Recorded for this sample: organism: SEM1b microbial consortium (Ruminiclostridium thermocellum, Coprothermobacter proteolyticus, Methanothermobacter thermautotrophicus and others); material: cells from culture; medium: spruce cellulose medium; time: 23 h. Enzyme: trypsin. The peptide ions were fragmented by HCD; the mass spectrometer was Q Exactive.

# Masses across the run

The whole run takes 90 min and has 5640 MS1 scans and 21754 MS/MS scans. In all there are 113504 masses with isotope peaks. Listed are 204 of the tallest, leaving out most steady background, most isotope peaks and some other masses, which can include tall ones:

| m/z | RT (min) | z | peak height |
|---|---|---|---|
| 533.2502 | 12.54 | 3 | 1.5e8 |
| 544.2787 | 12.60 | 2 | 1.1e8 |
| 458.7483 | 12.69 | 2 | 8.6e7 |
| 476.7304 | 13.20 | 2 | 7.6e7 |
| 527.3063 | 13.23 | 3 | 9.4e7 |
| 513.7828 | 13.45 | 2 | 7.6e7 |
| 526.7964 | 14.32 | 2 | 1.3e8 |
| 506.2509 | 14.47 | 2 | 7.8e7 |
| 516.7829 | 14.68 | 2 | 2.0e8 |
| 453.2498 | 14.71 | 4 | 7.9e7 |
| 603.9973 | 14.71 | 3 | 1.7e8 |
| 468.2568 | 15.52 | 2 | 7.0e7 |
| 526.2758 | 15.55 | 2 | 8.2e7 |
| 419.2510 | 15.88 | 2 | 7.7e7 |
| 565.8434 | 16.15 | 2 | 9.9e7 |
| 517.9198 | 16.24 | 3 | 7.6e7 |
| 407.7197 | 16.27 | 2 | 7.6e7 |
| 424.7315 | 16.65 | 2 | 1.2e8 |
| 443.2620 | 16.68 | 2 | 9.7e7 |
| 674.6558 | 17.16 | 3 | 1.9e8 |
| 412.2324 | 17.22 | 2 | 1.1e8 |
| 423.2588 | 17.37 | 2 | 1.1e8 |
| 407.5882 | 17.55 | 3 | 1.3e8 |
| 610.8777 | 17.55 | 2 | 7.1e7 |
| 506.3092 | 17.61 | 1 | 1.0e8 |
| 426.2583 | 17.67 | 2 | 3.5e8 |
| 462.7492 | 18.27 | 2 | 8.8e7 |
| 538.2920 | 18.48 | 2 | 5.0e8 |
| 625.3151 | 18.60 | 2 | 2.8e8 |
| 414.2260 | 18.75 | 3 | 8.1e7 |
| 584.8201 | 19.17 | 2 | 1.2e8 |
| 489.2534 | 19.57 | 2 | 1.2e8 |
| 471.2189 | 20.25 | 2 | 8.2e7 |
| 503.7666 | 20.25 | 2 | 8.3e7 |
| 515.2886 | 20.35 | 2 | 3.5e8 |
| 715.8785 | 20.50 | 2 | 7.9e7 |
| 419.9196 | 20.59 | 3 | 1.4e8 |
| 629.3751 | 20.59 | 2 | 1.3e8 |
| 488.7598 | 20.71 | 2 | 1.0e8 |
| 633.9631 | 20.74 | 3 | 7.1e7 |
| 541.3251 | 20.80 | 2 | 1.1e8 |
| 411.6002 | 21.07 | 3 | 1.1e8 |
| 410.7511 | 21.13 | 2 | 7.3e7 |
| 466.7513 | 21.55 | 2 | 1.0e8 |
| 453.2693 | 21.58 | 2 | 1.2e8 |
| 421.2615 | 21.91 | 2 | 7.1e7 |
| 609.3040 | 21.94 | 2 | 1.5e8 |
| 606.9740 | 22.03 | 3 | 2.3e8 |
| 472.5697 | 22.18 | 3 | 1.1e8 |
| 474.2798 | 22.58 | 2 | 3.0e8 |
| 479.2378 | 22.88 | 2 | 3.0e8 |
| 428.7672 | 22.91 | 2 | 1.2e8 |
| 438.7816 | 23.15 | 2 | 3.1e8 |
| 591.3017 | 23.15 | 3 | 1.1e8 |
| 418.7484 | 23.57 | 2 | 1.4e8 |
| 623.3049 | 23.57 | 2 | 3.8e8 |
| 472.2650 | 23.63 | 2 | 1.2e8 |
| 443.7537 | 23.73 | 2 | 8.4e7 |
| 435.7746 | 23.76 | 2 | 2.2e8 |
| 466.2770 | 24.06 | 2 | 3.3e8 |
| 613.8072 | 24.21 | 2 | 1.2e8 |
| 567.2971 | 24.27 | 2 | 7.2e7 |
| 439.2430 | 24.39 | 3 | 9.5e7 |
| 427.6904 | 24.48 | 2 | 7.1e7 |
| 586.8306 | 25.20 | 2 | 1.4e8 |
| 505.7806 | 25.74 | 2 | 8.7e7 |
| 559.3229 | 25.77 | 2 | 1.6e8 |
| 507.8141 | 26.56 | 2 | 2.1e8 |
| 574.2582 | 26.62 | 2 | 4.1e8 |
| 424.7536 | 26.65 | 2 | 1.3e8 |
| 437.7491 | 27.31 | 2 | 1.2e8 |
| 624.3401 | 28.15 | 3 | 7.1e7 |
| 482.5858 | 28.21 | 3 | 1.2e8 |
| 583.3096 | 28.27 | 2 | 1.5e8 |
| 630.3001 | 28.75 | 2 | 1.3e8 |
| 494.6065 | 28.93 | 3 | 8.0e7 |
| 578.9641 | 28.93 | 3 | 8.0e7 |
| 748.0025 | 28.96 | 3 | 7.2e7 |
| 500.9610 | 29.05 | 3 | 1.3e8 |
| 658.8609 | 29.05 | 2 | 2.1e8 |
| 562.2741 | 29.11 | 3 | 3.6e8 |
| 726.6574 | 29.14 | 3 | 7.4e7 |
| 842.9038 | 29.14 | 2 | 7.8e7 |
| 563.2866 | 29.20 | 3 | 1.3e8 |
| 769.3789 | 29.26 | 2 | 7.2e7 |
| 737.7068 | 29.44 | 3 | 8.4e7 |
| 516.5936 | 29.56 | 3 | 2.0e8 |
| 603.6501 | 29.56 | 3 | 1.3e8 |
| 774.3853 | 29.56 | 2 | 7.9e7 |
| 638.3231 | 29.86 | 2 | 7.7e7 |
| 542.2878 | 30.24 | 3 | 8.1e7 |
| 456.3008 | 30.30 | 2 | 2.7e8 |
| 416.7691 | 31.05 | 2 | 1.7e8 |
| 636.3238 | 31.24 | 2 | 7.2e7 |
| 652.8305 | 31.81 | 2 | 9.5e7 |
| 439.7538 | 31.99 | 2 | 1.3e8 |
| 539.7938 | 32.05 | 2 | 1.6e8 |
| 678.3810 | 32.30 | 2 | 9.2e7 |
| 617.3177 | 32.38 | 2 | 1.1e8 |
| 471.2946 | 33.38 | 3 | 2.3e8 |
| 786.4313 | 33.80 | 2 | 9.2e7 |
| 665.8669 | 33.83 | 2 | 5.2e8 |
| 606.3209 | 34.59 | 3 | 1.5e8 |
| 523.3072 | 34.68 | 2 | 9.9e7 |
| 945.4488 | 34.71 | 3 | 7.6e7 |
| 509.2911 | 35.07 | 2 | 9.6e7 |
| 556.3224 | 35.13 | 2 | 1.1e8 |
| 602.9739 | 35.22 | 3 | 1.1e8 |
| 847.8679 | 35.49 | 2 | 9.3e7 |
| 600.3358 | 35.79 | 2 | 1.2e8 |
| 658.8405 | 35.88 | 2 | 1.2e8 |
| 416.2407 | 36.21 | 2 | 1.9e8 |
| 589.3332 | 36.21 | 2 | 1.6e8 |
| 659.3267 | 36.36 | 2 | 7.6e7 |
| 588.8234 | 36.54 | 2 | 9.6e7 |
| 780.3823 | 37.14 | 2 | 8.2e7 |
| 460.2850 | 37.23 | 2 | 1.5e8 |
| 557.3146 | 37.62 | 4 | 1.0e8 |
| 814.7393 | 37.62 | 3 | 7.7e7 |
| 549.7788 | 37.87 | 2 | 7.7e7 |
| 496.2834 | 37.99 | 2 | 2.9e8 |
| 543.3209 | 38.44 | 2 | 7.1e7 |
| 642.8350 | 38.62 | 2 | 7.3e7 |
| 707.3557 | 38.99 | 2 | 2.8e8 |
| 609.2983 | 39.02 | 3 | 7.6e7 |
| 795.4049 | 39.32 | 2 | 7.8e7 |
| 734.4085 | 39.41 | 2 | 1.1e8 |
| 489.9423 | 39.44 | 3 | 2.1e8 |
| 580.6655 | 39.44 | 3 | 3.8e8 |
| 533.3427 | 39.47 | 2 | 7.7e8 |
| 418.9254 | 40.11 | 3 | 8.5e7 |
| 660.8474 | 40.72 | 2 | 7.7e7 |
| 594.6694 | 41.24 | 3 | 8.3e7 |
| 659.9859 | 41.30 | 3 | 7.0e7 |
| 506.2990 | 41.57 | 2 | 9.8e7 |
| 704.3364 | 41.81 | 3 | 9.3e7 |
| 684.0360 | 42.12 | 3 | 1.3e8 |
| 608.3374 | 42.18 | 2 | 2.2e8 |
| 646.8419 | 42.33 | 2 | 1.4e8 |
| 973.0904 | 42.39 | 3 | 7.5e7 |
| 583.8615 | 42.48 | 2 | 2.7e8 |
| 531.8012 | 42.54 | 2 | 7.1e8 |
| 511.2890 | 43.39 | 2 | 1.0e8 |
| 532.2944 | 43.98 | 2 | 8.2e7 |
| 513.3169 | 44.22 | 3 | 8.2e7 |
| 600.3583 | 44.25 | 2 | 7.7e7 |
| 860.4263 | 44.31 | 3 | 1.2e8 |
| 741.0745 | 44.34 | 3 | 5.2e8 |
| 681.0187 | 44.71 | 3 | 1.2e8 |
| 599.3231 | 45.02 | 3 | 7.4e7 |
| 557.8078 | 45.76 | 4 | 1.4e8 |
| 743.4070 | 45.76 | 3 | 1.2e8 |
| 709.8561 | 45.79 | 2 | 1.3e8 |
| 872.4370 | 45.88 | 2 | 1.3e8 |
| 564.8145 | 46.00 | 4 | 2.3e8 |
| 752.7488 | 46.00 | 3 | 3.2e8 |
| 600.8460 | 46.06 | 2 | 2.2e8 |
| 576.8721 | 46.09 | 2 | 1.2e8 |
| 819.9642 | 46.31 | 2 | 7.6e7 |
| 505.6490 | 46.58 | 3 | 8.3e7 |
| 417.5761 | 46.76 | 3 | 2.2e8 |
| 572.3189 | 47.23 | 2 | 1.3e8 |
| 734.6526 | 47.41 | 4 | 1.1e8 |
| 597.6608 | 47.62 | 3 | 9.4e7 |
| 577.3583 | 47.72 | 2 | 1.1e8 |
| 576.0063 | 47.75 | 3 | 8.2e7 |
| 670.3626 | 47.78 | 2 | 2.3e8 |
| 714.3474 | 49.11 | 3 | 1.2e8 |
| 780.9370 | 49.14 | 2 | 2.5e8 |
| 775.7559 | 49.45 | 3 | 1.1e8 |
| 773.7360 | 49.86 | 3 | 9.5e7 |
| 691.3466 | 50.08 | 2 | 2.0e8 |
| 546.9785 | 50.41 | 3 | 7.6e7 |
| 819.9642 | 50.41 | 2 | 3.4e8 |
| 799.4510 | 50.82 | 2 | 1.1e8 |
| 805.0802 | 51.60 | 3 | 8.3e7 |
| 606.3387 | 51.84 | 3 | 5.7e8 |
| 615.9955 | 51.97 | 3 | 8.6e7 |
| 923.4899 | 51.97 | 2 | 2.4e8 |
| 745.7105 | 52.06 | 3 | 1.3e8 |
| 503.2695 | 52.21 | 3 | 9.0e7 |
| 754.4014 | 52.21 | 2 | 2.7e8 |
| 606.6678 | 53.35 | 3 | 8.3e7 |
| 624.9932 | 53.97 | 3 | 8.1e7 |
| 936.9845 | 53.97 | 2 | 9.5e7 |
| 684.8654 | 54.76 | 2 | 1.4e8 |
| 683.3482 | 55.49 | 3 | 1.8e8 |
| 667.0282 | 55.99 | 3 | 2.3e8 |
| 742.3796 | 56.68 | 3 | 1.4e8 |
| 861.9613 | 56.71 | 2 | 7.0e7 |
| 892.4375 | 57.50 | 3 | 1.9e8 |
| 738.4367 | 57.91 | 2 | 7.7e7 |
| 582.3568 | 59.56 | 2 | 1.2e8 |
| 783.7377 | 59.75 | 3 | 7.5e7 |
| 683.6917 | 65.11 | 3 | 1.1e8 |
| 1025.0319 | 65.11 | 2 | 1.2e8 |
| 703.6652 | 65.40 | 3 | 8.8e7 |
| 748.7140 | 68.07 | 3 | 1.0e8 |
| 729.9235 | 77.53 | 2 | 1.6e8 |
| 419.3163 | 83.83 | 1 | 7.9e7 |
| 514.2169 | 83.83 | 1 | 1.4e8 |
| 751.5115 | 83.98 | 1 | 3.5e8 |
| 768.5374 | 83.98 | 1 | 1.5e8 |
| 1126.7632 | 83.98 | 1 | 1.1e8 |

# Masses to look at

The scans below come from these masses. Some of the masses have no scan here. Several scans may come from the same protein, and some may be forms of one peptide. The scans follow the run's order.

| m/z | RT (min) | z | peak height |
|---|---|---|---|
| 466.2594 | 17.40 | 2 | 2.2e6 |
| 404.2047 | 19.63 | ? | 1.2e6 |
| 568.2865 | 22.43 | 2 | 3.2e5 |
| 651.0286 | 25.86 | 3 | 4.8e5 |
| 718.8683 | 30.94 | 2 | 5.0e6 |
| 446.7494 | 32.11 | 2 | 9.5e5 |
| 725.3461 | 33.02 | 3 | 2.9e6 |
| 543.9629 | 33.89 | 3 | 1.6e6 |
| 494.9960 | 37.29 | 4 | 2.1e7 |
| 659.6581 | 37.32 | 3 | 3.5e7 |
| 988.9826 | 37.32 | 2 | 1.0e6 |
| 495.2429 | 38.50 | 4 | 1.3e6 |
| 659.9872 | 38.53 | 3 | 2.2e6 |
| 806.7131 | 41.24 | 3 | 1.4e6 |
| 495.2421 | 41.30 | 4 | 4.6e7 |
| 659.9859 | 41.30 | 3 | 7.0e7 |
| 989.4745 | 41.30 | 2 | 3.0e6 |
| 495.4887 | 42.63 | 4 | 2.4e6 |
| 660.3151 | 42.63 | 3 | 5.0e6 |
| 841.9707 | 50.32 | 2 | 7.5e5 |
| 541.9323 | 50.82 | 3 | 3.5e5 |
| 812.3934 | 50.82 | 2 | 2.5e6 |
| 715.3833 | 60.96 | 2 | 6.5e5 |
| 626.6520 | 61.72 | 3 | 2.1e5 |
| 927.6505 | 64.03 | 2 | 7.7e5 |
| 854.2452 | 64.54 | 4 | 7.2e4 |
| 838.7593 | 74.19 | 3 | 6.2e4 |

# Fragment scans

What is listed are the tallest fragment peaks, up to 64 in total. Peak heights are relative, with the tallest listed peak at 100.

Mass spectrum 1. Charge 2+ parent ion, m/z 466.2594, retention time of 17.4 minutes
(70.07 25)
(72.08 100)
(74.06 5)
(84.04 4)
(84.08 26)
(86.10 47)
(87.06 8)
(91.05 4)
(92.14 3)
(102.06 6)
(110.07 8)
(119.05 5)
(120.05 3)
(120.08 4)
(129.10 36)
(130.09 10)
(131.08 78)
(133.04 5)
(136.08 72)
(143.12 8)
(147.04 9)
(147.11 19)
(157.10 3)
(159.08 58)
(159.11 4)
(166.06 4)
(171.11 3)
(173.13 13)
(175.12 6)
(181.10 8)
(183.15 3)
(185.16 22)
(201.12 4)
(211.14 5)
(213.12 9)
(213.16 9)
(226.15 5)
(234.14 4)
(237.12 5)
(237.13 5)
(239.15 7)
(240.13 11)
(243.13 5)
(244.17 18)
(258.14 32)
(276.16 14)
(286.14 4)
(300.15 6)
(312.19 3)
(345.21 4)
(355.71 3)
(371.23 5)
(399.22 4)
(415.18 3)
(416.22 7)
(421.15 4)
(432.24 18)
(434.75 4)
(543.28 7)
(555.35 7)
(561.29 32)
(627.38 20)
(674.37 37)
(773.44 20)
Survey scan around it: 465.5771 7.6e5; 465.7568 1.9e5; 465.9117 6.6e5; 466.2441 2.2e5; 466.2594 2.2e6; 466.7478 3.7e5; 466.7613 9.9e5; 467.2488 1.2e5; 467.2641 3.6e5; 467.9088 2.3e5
Proposed peptide: SAVIEGVEK, probability 99%
Protein: UDP-N-acetylglucosamine 1-carboxyvinyltransferase (murAA, F4LR45, Tepidanaerobacter acetatoxydans)
Marked peaks: 72.08 (immonium V) | 84.04 (immonium E-H2O) | 84.08 (immonium K-NH3) | 86.10 (immonium L/I) | 102.06 (immonium E) | 129.10 (y1-H2O) | 130.09 (y1-NH3) | 131.08 (a2) | 143.12 (AV-CO internal) | 147.11 (y1) | 157.10 (GV internal) | 159.08 (b2) | 171.11 (AV internal) | 185.16 (VI-CO internal) | 213.16 (VI internal) | 240.13 (b3-H2O) | 243.13 (IE internal) | 258.14 (b3) | 276.16 (y2) | 286.14 (EGV internal) | 300.15 (IEG internal) | 371.23 (b4) | 399.22 (VIEG internal) | 415.18 (EGVE internal) | 432.24 (y4) | 543.28 (y5-H2O) | 561.29 (y5) | 674.37 (y6) | 773.44 (y7)

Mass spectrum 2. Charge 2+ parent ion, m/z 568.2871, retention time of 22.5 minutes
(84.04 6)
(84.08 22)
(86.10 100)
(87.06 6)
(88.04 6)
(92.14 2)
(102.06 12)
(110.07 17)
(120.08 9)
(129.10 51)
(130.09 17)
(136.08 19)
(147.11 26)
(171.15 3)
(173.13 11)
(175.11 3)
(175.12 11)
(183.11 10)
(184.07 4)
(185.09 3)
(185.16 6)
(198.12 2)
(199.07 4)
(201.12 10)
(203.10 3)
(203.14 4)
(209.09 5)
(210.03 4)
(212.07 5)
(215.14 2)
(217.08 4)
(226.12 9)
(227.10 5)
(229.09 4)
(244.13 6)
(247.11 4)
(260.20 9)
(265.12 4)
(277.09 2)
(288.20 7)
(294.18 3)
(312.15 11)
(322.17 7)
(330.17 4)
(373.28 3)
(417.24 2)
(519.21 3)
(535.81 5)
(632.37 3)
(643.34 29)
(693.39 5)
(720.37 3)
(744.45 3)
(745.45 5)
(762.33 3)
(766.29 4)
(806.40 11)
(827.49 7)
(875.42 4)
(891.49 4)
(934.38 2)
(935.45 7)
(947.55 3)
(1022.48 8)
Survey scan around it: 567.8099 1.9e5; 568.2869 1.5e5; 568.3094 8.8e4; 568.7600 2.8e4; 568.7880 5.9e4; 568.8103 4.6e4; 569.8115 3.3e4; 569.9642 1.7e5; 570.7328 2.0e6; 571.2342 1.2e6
Proposed peptide: LSEYPEEIR, probability 99%
Protein: Arginine--tRNA ligase (argS, A3DGS4, Acetivibrio thermocellus)
Marked peaks: 84.04 (immonium E-H2O) | 86.10 (immonium L/I) | 102.06 (immonium E) | 136.08 (immonium Y) | 173.13 (a2) | 175.12 (y1) | 183.11 (b2-H2O) | 199.07 (SE-H2O internal) | 201.12 (b2) | 209.09 (PE-H2O internal) | 217.08 (SE internal) | 227.10 (PE internal) | 288.20 (y2) | 312.15 (b3-H2O) | 322.17 (y5 2+) | 330.17 (b3) | 417.24 (y3) | 519.21 (EYPE internal) | 643.34 (y5) | 806.40 (y6) | 935.45 (y7) | 1022.48 (y8)

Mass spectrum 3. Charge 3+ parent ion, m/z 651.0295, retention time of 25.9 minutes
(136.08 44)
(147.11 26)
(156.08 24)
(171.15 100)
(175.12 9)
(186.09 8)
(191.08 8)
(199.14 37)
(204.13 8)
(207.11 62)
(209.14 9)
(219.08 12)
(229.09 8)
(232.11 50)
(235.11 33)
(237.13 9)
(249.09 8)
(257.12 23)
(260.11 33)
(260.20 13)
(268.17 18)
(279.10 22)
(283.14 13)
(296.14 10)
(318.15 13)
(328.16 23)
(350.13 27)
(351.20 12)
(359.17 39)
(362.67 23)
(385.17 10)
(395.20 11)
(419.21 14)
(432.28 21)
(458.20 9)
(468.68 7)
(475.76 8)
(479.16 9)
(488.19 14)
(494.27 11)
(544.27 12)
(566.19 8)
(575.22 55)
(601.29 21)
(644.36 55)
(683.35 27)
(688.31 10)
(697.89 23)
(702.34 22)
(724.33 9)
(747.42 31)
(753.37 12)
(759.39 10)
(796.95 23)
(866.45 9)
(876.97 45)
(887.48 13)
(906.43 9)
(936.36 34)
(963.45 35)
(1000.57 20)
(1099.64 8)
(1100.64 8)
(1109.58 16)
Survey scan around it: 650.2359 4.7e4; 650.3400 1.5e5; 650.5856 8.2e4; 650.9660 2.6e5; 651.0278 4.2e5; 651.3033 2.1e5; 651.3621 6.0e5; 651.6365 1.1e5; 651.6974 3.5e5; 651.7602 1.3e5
Proposed peptide: VVC[+57.0215]VVTGHVLKDPDTAIK, probability 99%
Protein: Threonine synthase (DNK57_01200, A0A842YKT3, Methanothermobacter thermautotrophicus)
Marked peaks: 147.11 (y1) | 171.15 (a2) | 199.14 (b2) | 260.20 (y2) | 296.14 (TGH internal) | 359.17 (b3) | 385.17 (PDTA internal) | 395.20 (VTGH internal) | 432.28 (y4) | 644.36 (y6) | 697.89 (y13 2+) | 747.42 (y14 2+) | 759.39 (y7) | 796.95 (y15 2+) | 876.97 (y16 2+) | 887.48 (y8) | 1000.57 (y9) | 1099.64 (y10) | 1100.64 (y10 13C)

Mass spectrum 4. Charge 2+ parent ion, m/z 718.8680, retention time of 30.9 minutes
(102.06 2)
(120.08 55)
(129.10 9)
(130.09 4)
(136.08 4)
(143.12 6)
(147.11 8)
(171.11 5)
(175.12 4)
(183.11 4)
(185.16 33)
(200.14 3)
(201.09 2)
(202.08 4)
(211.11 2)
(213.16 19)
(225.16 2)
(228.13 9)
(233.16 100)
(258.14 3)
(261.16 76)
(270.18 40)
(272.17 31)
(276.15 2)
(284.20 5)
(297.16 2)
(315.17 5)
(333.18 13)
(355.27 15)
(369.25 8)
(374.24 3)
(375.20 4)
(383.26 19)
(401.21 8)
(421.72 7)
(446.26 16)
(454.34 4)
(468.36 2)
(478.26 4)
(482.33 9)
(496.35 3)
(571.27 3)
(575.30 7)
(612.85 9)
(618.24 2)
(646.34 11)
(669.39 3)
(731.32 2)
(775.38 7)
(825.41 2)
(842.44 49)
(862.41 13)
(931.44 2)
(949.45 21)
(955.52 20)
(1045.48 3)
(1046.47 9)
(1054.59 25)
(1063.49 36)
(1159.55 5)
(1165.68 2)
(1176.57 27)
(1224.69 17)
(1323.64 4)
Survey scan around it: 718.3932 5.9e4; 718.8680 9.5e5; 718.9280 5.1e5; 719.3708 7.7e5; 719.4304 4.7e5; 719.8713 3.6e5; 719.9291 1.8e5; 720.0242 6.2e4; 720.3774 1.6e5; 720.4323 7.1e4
Proposed peptide: unknown
Part of the spectrum fits: VIGIVLPTKDEPR, charge 2, m/z 718.93; its peaks: 175.12 (y1) | 213.16 (b2) | 270.18 (b3) | 272.17 (y2) | 383.26 (b4) | 401.21 (y3) | 482.33 (b5) | 842.44 (y7) | 955.52 (y8) | 1054.59 (y9) | 1165.68 (b11) | 1224.69 (y11)

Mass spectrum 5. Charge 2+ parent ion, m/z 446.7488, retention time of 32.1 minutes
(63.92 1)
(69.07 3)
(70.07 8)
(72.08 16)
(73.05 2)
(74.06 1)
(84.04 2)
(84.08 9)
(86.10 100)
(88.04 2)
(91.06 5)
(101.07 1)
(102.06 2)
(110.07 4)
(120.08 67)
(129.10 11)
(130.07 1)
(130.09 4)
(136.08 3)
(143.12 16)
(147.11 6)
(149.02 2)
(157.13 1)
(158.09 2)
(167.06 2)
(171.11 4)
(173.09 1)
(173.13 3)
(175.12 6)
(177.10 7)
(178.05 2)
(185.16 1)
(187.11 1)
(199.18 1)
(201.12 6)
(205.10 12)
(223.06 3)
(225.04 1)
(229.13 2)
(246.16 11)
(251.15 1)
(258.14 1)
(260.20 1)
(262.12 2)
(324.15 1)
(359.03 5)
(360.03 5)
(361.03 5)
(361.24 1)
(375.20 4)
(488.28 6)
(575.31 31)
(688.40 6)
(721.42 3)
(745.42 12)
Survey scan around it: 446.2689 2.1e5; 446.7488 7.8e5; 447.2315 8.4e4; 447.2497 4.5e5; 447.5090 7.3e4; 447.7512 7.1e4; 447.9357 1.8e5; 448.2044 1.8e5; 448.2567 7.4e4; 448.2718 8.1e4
Proposed peptide: FGISLEAR, probability 98%
Protein: Arginine--tRNA ligase (argS, A3DGS4, Acetivibrio thermocellus)
Marked peaks: 84.04 (immonium E-H2O) | 86.10 (immonium L/I) | 102.06 (immonium E) | 120.08 (immonium F) | 143.12 (GI-CO internal) | 158.09 (y1-NH3) | 171.11 (GI internal) | 173.13 (IS-CO internal) | 175.12 (y1) | 177.10 (a2) | 201.12 (IS internal) | 205.10 (b2) | 229.13 (y2-NH3) | 246.16 (y2) | 258.14 (GIS internal) | 375.20 (y3) | 488.28 (y4) | 575.31 (y5) | 688.40 (y6) | 745.42 (y7)

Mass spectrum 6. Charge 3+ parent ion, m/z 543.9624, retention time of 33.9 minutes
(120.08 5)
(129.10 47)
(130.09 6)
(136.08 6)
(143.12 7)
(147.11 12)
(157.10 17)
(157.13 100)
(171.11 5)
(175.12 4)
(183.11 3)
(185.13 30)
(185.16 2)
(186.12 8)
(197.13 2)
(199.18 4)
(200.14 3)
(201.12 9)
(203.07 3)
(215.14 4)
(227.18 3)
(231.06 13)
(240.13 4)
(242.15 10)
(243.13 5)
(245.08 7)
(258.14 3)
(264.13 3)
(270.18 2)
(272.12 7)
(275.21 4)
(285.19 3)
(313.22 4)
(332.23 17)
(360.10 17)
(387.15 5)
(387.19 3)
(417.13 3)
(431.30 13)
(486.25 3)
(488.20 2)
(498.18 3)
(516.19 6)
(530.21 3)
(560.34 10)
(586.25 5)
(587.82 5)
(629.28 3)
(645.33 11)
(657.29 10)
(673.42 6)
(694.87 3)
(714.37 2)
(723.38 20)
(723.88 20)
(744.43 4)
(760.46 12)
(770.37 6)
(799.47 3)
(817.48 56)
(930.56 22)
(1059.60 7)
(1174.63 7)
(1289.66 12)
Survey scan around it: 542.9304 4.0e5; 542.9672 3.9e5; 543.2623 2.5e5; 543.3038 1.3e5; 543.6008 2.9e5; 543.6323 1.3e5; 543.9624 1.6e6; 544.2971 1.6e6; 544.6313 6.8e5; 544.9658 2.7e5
Proposed peptide: unassigned

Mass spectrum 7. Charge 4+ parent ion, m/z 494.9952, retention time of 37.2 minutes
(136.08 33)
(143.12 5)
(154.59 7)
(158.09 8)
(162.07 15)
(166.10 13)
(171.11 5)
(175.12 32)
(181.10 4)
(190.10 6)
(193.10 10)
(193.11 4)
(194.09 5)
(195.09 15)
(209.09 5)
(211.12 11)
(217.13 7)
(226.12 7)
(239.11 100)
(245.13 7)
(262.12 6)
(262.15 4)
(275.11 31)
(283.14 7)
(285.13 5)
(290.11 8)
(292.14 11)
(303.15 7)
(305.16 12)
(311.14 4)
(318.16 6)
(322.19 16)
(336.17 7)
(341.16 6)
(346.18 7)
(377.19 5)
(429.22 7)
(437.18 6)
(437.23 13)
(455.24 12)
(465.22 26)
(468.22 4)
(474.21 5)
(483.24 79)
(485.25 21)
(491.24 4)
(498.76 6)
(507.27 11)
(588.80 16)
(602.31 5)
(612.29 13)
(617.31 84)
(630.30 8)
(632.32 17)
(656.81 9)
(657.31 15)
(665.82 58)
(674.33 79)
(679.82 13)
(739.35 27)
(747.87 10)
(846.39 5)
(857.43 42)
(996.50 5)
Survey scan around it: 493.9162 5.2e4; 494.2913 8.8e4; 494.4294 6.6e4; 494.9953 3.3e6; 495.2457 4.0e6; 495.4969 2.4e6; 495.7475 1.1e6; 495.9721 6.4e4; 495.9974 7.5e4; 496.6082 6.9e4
Proposed peptide: HTPFFNGYRPQFYFR, probability 99%
Protein: Elongation factor Tu (tufA, F4LRF2, Tepidanaerobacter acetatoxydans)
Marked peaks: 136.08 (immonium Y) | 158.09 (y1-NH3) | 175.12 (y1) | 211.12 (a2) | 217.13 (PF-CO internal) | 226.12 (PQ internal) | 239.11 (b2) | 245.13 (PF internal) | 262.12 (FN internal) | 283.14 (FY-CO internal) | 305.16 (y2-NH3) | 311.14 (FY internal) | 318.16 (b3-H2O) | 322.19 (y2) | 336.17 (b3) | 346.18 (TPF internal) | 377.19 (GYR internal) | 429.22 (y6 2+) | 455.24 (a4) | 465.22 (b4-H2O) | 468.22 (y3-NH3) | 474.21 (b8-NH3 2+) | 483.24 (b4) | 485.25 (y3) | 491.24 (NGYR internal) | 498.76 (y7-NH3 2+) | 507.27 (y7 2+) | 588.80 (y8 2+) | 602.31 (a5) | 612.29 (b5-H2O) | 617.31 (y9 2+) | 630.30 (b5) | 632.32 (y4) | 665.82 (y10-NH3 2+) | 674.33 (y10 2+) | 739.35 (y11-NH3 2+) | 747.87 (y11 2+) | 857.43 (y6) | 996.50 (y7-NH3)

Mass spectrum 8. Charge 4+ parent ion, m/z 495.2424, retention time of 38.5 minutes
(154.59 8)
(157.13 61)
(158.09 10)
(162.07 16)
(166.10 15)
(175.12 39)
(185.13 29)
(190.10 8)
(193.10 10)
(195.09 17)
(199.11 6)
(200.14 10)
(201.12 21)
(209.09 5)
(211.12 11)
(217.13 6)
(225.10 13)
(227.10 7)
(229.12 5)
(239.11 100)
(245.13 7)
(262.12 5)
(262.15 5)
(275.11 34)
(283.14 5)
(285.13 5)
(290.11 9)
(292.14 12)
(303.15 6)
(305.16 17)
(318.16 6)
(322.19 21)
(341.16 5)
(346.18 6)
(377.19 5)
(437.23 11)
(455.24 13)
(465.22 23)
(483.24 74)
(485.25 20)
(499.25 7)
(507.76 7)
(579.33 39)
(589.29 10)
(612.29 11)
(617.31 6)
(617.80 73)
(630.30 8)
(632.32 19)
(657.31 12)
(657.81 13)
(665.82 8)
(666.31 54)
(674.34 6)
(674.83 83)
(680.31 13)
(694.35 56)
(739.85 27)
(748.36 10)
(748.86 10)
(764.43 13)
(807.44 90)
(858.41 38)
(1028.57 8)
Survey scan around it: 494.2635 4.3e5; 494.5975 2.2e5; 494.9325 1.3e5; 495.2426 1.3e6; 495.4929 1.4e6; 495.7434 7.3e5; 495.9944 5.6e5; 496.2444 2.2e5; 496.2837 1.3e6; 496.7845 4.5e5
Relative to scan 7, this peptide measures about 0.99 Da heavier. Recurring here: that scan's b2, b4, b5, y1, y2, y3 and y4. Moved by the same mass, divided by the ion's charge: scan 7's y6 to 858.41, y7 2+ to 507.76, y8 2+ to 589.29, y9 2+ to 617.80, y10 2+ to 674.83.
Proposed peptide: HTPFFNGYRPQ[+0.9840]FYFR, probability 98%
Protein: Elongation factor Tu (tufA, F4LRF2, Tepidanaerobacter acetatoxydans)
Marked peaks: 158.09 (y1-NH3) | 175.12 (y1) | 199.11 (TP internal) | 211.12 (a2) | 217.13 (PF-CO internal) | 227.10 (PQ[+0.9840] internal) | 239.11 (b2) | 245.13 (PF internal) | 262.12 (FN internal) | 305.16 (y2-NH3) | 318.16 (b3-H2O) | 322.19 (y2) | 346.18 (TPF internal) | 377.19 (GYR internal) | 455.24 (a4) | 465.22 (b4-H2O) | 483.24 (b4) | 485.25 (y3) | 507.76 (y7 2+) | 589.29 (y8 2+) | 612.29 (b5-H2O) | 617.80 (y9 2+) | 630.30 (b5) | 632.32 (y4) | 666.31 (y10-NH3 2+) | 674.83 (y10 2+) | 739.85 (y11-NH3 2+) | 748.36 (y11 2+) | 748.86 (y11 2+ 13C) | 858.41 (y6)

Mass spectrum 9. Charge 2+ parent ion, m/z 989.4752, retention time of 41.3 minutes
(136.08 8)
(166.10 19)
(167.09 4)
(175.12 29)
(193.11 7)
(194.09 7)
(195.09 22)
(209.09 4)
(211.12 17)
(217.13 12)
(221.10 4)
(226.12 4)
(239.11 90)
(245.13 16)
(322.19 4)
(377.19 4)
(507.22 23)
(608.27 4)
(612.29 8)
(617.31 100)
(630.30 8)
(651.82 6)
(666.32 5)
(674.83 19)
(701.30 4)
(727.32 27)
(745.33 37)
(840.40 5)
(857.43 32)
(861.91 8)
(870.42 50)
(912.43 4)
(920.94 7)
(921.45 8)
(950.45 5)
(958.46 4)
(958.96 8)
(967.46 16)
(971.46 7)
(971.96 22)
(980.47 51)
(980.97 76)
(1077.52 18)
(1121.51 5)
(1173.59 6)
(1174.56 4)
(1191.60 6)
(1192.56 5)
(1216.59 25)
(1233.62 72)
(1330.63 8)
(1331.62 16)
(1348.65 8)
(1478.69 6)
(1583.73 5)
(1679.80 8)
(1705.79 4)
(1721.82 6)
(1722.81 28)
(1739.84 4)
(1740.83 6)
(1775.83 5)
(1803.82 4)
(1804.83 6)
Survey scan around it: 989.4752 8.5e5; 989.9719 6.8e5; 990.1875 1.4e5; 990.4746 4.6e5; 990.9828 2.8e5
The same neutral mass as scan 8, in a different charge state, but 3 min later. A modification may sit on another residue here, which would move the fragments between the two sites. Recurring here: that scan's b2, b5, y1, y2 and y10 2+.
Proposed peptide: HTPFFN[+0.9840]GYRPQFYFR, probability 99%
Protein: Elongation factor Tu (tufA, F4LRF2, Tepidanaerobacter acetatoxydans)
Marked peaks: 136.08 (immonium Y) | 175.12 (y1) | 211.12 (a2) | 217.13 (PF-CO internal) | 221.10 (b2-H2O) | 226.12 (PQ internal) | 239.11 (b2) | 245.13 (PF internal) | 322.19 (y2) | 377.19 (GYR internal) | 507.22 (PFFN[+0.9840] internal) | 612.29 (b5-H2O) | 617.31 (y9 2+) | 630.30 (b5) | 666.32 (y10-NH3 2+) | 674.83 (y10 2+) | 727.32 (b6-H2O) | 745.33 (b6) | 840.40 (y6-NH3) | 857.43 (y6) | 861.91 (y13-NH3 2+) | 870.42 (y13 2+) | 912.43 (y14-NH3 2+) | 920.94 (y14 2+) | 921.45 (y14 2+ 13C) | 980.47 (precursor-H2O 2+) | 980.97 (precursor-NH3 2+) | 1121.51 (b9) | 1216.59 (y9-NH3) | 1233.62 (y9) | 1331.62 (y10-NH3) | 1348.65 (y10) | 1478.69 (y11-NH3) | 1722.81 (y13-NH3) | 1739.84 (y13) | 1740.83 (y13 13C) | 1775.83 (a14) | 1803.82 (b14) | 1804.83 (b14 13C)

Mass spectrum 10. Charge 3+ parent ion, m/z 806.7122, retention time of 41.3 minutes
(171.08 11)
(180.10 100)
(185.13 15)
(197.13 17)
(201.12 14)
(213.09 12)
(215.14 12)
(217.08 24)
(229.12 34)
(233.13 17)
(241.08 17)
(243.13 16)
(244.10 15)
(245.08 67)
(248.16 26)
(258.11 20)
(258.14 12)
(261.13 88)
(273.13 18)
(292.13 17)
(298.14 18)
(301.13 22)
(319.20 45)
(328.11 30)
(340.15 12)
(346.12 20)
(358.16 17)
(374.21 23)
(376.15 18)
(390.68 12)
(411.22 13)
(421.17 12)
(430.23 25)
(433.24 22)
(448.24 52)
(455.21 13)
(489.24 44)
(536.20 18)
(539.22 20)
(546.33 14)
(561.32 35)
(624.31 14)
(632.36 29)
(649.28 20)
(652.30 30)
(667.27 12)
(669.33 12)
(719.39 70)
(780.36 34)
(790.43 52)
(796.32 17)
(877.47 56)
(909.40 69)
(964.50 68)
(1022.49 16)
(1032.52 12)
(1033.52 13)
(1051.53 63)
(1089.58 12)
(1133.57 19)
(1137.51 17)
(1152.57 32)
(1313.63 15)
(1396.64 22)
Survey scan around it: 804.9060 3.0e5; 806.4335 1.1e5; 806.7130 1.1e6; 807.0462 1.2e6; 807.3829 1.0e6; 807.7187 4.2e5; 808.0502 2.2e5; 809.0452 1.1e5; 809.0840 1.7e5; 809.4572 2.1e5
Proposed peptide: AIYESDGYAESVTDEEILSAQK, probability 60%
Protein: Threonine synthase (DNK57_01200, A0A842YKT3, Methanothermobacter thermautotrophicus), if the peptide is right
Marked peaks: 185.13 (b2) | 258.14 (y2-NH3) | 433.24 (y4) | 546.33 (y5) | 1032.52 (y9) | 1033.52 (y9 13C) | 1133.57 (y10)

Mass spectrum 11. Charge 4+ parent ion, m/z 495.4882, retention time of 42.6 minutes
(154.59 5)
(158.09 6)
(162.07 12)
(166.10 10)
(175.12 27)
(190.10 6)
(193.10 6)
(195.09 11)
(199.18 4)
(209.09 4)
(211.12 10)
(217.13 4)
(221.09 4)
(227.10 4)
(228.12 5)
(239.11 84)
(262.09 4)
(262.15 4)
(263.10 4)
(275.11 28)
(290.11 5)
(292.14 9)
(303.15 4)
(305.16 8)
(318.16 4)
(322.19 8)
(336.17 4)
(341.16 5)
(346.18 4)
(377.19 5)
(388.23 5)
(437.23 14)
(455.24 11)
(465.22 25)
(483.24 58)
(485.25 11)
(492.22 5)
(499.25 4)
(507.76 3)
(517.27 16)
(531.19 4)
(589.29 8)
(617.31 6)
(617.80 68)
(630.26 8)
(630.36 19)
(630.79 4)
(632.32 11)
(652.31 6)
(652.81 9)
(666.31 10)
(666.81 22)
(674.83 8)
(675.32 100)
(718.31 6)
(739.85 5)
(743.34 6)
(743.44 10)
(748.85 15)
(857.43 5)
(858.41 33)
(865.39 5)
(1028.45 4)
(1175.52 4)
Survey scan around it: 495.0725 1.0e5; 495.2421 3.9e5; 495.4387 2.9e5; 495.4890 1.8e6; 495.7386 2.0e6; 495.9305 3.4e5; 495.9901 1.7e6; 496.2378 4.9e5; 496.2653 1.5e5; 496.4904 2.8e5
Compared with scan 8, the neutral mass is about 0.98 Da heavier. The peaks in common include that scan's y1, y2, y3, y4, y6, y7 2+, y8 2+ and y9 2+. Shifted by that mass, divided by the ion's charge: scan 8's y10 2+ to 675.32, y11 2+ to 748.85.
Proposed peptide: HTPFFN[+0.9840]GYRPQ[+0.9840]FYFR, probability 98%
Protein: Elongation factor Tu (tufA, F4LRF2, Tepidanaerobacter acetatoxydans)
Marked peaks: 158.09 (y1-NH3) | 175.12 (y1) | 193.10 (GY-CO internal) | 211.12 (a2) | 221.09 (GY internal) | 227.10 (PQ[+0.9840] internal) | 239.11 (b2) | 263.10 (FN[+0.9840] internal) | 305.16 (y2-NH3) | 318.16 (b3-H2O) | 322.19 (y2) | 336.17 (b3) | 346.18 (TPF internal) | 377.19 (GYR internal) | 455.24 (a4) | 465.22 (b4-H2O) | 483.24 (b4) | 485.25 (y3) | 492.22 (N[+0.9840]GYR internal) | 499.25 (y7-NH3 2+) | 507.76 (y7 2+) | 589.29 (y8 2+) | 617.80 (y9 2+) | 632.32 (y4) | 666.81 (y10-NH3 2+) | 675.32 (y10 2+) | 748.85 (y11 2+) | 858.41 (y6)

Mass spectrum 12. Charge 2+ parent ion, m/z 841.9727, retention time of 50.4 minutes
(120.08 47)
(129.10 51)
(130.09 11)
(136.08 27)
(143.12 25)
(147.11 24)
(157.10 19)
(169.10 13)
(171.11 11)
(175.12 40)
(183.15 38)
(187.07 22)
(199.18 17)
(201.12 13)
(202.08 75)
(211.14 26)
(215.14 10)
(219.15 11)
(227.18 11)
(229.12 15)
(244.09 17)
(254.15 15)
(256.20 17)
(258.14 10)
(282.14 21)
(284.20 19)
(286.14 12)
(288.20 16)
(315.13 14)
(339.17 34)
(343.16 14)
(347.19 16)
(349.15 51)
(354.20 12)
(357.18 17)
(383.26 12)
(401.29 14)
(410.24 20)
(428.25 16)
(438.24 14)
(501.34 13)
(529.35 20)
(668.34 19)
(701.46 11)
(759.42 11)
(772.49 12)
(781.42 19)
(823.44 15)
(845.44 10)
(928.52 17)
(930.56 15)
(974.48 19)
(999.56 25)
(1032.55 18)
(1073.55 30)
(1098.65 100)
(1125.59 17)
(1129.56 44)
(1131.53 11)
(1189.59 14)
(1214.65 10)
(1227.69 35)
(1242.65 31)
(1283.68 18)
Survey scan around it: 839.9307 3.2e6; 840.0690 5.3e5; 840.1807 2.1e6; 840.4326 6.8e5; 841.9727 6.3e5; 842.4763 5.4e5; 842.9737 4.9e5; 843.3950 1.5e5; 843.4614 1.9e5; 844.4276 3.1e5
Proposed peptide: EGIGVEPASAASIAGLIK, probability 95%; EGIGVEPASAASIAGLLK, probability 5%
These differ only by I and L, which have the same mass.
Protein: Threonine synthase (DNK57_01200, A0A842YKT3, Methanothermobacter thermautotrophicus)
Marked peaks for the leading candidate: 129.10 (y1-H2O) | 130.09 (y1-NH3) | 147.11 (y1) | 187.07 (b2) | 282.14 (b3-H2O) | 284.20 (GLI internal) | 286.14 (GVE internal) | 339.17 (b4-H2O) | 357.18 (b4) | 438.24 (b5-H2O) | 501.34 (y5) | 701.46 (y7) | 772.49 (y8) | 930.56 (y10) | 1098.65 (y12) | 1227.69 (y13)
Probably mixed in: SNFIPGREVELPIVENAEAIAEK, charge 3, m/z 842.45; its peaks: 202.08 (b2) | 347.19 (y3) | 349.15 (b3) | 845.44 (y8) | 974.48 (y9) | 1073.55 (y10) | 1129.56 (b10) | 1242.65 (b11) | 1283.68 (y12)

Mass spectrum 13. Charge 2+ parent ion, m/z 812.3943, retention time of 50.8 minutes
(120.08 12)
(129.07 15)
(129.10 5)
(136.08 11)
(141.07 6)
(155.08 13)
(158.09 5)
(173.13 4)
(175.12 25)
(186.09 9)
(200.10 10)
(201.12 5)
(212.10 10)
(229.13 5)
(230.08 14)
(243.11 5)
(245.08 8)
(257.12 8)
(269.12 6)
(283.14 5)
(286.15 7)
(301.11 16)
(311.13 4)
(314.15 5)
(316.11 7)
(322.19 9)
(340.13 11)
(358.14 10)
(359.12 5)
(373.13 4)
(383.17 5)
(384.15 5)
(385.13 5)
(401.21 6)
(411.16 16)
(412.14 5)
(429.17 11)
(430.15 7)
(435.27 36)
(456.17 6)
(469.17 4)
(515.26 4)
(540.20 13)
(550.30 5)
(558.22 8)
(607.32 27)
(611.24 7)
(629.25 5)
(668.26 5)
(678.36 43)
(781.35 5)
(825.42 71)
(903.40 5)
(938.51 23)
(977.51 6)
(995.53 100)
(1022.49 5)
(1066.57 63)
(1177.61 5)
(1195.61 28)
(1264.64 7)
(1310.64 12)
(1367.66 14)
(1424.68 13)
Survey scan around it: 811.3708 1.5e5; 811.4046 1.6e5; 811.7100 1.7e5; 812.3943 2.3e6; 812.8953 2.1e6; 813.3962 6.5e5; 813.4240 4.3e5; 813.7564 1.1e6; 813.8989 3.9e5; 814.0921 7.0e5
Proposed peptide: AGAGGDEAGLFAGDLFR, probability 99%
Protein: Peptide chain release factor 1 (prfA, A0A1H2R477, Tepidimicrobium xylanilyticum)
Marked peaks: 120.08 (immonium F) | 129.07 (b2) | 158.09 (y1-NH3) | 175.12 (y1) | 186.09 (GAG internal) | 200.10 (b3) | 229.13 (a4) | 230.08 (GGD internal) | 243.11 (GAGG internal) | 245.08 (DE internal) | 257.12 (b4) | 286.15 (a5) | 301.11 (AGGD internal) | 314.15 (b5) | 316.11 (DEA internal) | 322.19 (y2) | 359.12 (GGDE internal) | 373.13 (GDEA internal) | 411.16 (b6-H2O) | 429.17 (b6) | 435.27 (y3) | 540.20 (b7-H2O) | 550.30 (y4) | 558.22 (b7) | 607.32 (y5) | 611.24 (b8-H2O) | 629.25 (b8) | 668.26 (b9-H2O) | 678.36 (y6) | 781.35 (b10-H2O) | 825.42 (y7) | 938.51 (y8) | 995.53 (y9) | 1066.57 (y10) | 1177.61 (y11-H2O) | 1195.61 (y11) | 1310.64 (y12) | 1367.66 (y13) | 1424.68 (y14)

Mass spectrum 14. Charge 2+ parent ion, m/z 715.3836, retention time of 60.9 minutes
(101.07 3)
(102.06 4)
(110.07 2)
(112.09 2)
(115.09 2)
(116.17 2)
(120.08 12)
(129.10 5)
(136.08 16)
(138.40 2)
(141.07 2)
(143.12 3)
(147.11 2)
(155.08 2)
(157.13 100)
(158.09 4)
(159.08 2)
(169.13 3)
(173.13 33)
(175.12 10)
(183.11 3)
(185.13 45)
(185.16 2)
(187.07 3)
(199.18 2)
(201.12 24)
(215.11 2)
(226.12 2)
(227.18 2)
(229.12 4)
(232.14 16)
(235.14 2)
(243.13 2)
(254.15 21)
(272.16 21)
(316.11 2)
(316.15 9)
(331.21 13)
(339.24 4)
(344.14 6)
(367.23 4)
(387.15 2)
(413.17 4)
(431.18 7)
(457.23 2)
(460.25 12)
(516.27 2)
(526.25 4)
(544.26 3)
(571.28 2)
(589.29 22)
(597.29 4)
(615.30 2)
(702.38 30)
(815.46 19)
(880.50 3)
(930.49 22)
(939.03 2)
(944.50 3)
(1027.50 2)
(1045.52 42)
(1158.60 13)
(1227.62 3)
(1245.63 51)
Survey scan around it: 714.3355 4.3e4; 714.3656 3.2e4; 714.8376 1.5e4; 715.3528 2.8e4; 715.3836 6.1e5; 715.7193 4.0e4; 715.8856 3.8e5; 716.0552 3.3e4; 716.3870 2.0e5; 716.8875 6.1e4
Proposed peptide: AISLDDLLEEVGR, probability 99%
Protein: Arginine--tRNA ligase (argS, A3DGS4, Acetivibrio thermocellus)
Marked peaks: 102.06 (immonium E) | 112.09 (immonium R-NH3) | 157.13 (a2) | 158.09 (y1-NH3) | 173.13 (IS-CO internal) | 175.12 (y1) | 183.11 (IS-H2O internal) | 185.13 (b2) | 199.18 (LL-CO internal) | 201.12 (IS internal) | 215.11 (y2-NH3) | 227.18 (LL internal) | 229.12 (LD internal) | 232.14 (y2) | 243.13 (LE internal) | 254.15 (b3-H2O) | 272.16 (b3) | 316.15 (SLD internal) | 331.21 (y3) | 344.14 (LDD internal) | 367.23 (b4-H2O) | 431.18 (SLDD internal) | 457.23 (LDDL internal) | 460.25 (y4) | 571.28 (y5-H2O) | 589.29 (y5) | 597.29 (b6-H2O) | 615.30 (b6) | 702.38 (y6) | 815.46 (y7) | 930.49 (y8) | 1027.50 (y9-H2O) | 1045.52 (y9) | 1158.60 (y10) | 1227.62 (y11-H2O) | 1245.63 (y11)

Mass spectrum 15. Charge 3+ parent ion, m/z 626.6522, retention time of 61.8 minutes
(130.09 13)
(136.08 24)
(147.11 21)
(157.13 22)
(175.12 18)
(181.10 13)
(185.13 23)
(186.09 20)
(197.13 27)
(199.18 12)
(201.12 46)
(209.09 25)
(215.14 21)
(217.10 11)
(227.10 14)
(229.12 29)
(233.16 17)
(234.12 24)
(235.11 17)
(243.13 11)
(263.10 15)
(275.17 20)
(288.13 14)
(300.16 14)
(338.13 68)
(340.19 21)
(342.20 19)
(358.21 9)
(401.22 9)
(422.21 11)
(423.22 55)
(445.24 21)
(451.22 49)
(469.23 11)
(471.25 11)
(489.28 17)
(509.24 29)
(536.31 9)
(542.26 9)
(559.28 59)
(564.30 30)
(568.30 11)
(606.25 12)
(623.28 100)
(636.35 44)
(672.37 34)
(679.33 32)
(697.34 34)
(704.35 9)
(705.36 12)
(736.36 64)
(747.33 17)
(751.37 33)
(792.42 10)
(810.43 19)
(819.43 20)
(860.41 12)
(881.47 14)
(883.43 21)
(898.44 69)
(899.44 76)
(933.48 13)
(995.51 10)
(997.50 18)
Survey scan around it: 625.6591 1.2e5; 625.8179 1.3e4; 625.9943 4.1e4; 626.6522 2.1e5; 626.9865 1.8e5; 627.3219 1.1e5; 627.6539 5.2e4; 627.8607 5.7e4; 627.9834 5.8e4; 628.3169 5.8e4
Proposed peptide: EPEIIDLANFLNSM[+15.9949]GAK, probability 99%
Protein: UDP-N-acetylglucosamine 1-carboxyvinyltransferase (murAA, F4LR45, Tepidanaerobacter acetatoxydans)
Marked peaks: 130.09 (y1-NH3) | 147.11 (y1) | 157.13 (LA-CO internal) | 185.13 (LA internal) | 186.09 (AN internal) | 201.12 (y2-NH3) | 209.09 (b2-H2O) | 215.14 (EI-CO internal) | 227.10 (b2) | 229.12 (ID internal) | 243.13 (EI internal) | 275.17 (y3) | 300.16 (DLA internal) | 338.13 (b3-H2O) | 340.19 (PEI internal) | 342.20 (IID internal) | 358.21 (y4-CH4SO) | 422.21 (y4) | 445.24 (y5-CH4SO) | 451.22 (b4-H2O) | 469.23 (b4) | 471.25 (EIID internal) | 509.24 (y5) | 559.28 (y6-CH4SO) | 564.30 (b5-H2O) | 568.30 (PEIID internal) | 606.25 (y6-NH3) | 623.28 (y6) | 672.37 (y7-CH4SO) | 679.33 (b6-H2O) | 697.34 (b6) | 705.36 (y13 2+) | 736.36 (y7) | 792.42 (b7-H2O) | 810.43 (b7) | 819.43 (y8-CH4SO) | 881.47 (b8) | 883.43 (y8) | 933.48 (y9-CH4SO) | 995.51 (b9)

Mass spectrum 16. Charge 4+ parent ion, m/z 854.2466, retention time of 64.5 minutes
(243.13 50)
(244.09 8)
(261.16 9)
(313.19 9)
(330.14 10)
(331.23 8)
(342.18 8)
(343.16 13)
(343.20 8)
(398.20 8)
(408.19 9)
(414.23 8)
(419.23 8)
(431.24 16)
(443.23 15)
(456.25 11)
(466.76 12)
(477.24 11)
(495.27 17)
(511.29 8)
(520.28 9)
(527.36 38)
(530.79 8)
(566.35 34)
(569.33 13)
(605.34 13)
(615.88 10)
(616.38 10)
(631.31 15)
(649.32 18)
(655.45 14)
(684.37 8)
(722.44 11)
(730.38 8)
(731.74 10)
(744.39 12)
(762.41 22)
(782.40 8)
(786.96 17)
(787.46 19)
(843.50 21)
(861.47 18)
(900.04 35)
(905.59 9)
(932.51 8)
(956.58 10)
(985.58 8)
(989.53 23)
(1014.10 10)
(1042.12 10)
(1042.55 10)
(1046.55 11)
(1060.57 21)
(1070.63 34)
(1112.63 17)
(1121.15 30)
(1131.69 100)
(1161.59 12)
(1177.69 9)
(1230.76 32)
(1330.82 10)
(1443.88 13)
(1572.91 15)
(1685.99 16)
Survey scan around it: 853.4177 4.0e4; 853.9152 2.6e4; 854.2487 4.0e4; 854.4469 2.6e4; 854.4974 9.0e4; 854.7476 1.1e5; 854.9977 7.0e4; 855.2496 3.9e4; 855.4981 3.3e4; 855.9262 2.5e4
Proposed peptide: IETGTFLVAGAITGGNILLENVVPEHLKPVIAK, probability 99%
Protein: UDP-N-acetylglucosamine 1-carboxyvinyltransferase (murAA, F4LR45, Tepidanaerobacter acetatoxydans)
Marked peaks: 243.13 (b2) | 244.09 (EN internal) | 261.16 (FL internal) | 313.19 (NVV internal) | 330.14 (TGGN internal) | 331.23 (y3) | 342.18 (GGNI internal) | 343.16 (ENV internal) | 343.20 (GAIT internal) | 419.23 (GTFL internal) | 456.25 (LENV internal) | 477.24 (PEHL internal) | 527.36 (y5) | 566.35 (y10 2+) | 605.34 (PEHLK internal) | 615.88 (y11 2+) | 616.38 (y11 2+ 13C) | 631.31 (b6-H2O) | 649.32 (b6) | 655.45 (y6) | 722.44 (y13 2+) | 744.39 (b7-H2O) | 762.41 (b7) | 786.96 (y14 2+) | 787.46 (y14 2+ 13C) | 843.50 (y15 2+) | 861.47 (b8) | 900.04 (y16 2+) | 905.59 (y8) | 932.51 (b9) | 956.58 (y17 2+) | 989.53 (b10) | 1042.12 (y19 2+) | 1042.55 (b11-H2O) | 1060.57 (b11) | 1070.63 (y20 2+) | 1112.63 (y21-NH3 2+) | 1121.15 (y21 2+) | 1131.69 (y10) | 1177.69 (y22 2+) | 1230.76 (y11) | 1443.88 (y13) | 1572.91 (y14) | 1685.99 (y15)

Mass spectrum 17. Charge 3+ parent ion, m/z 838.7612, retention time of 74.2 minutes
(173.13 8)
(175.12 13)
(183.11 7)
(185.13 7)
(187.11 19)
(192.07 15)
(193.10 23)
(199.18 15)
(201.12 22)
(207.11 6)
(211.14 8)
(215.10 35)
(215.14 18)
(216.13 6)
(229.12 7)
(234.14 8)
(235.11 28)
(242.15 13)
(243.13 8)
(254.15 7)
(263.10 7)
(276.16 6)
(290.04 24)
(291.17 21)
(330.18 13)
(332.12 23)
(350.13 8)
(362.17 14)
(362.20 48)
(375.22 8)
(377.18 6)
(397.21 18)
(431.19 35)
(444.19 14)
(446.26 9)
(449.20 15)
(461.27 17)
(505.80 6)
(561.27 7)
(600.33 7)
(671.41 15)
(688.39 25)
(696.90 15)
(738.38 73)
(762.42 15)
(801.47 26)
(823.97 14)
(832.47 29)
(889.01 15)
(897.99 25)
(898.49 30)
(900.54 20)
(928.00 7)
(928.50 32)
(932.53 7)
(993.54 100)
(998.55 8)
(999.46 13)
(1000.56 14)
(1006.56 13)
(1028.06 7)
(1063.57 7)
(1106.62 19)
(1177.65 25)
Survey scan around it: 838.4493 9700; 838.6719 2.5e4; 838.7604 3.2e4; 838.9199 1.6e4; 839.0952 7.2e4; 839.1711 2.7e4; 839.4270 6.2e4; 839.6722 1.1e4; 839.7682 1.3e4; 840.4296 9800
Proposed peptide: unassigned

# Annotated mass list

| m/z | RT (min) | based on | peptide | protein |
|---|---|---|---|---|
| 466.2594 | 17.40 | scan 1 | SAVIEGVEK | murAA |
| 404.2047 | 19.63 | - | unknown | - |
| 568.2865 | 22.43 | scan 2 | LSEYPEEIR | argS |
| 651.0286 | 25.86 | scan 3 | VVC[+57.0215]VVTGHVLKDPDTAIK | Threonine synthase (A0A842YKT3) |
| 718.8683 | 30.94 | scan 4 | unknown | - |
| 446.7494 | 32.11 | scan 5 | FGISLEAR | argS |
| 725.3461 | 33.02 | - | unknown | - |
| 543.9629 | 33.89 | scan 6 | unknown | - |
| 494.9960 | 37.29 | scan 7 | HTPFFNGYRPQFYFR | tufA |
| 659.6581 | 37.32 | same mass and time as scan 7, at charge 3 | HTPFFNGYRPQFYFR | tufA |
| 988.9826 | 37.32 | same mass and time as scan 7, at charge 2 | HTPFFNGYRPQFYFR | tufA |
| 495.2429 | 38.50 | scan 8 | HTPFFNGYRPQ[+0.9840]FYFR | tufA |
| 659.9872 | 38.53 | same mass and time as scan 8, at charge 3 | HTPFFNGYRPQ[+0.9840]FYFR | tufA |
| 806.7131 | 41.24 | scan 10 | AIYESDGYAESVTDEEILSAQK (uncertain) | Threonine synthase (A0A842YKT3), if the peptide is right |
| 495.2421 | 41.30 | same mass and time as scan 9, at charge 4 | HTPFFN[+0.9840]GYRPQFYFR | tufA |
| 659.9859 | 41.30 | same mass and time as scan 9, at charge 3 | HTPFFN[+0.9840]GYRPQFYFR | tufA |
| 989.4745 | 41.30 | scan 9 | HTPFFN[+0.9840]GYRPQFYFR | tufA |
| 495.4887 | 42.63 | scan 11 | HTPFFN[+0.9840]GYRPQ[+0.9840]FYFR | tufA |
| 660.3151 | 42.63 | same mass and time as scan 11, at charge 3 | HTPFFN[+0.9840]GYRPQ[+0.9840]FYFR | tufA |
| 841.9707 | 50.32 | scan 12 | EGIGVEPASAASIAGLIK | Threonine synthase (A0A842YKT3) |
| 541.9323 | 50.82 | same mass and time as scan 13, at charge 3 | AGAGGDEAGLFAGDLFR | prfA |
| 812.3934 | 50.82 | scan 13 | AGAGGDEAGLFAGDLFR | prfA |
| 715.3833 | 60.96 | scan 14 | AISLDDLLEEVGR | argS |
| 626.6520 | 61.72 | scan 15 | EPEIIDLANFLNSM[+15.9949]GAK | murAA |
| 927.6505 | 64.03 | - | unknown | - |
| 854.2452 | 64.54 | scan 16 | IETGTFLVAGAITGGNILLENVVPEHLKPVIAK | murAA |
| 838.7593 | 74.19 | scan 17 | unknown | - |

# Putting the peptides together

- Scans 1, 15 and 16: 3 peptides of UDP-N-acetylglucosamine 1-carboxyvinyltransferase (murAA, F4LR45, Tepidanaerobacter acetatoxydans). These scans cover residues 188-204, 233-265 and 350-358 of its 416 residues.
- Scans 2, 5 and 14: 3 peptides of Arginine--tRNA ligase (argS, A3DGS4, Acetivibrio thermocellus). These scans cover residues 183-190, 397-409 and 488-496 of its 564 residues.
- Scans 3 and 12: 2 peptides of Threonine synthase (DNK57_01200, A0A842YKT3, Methanothermobacter thermautotrophicus). These scans cover residues 329-346 and 359-376 of its 401 residues. Scan 10 may belong here too.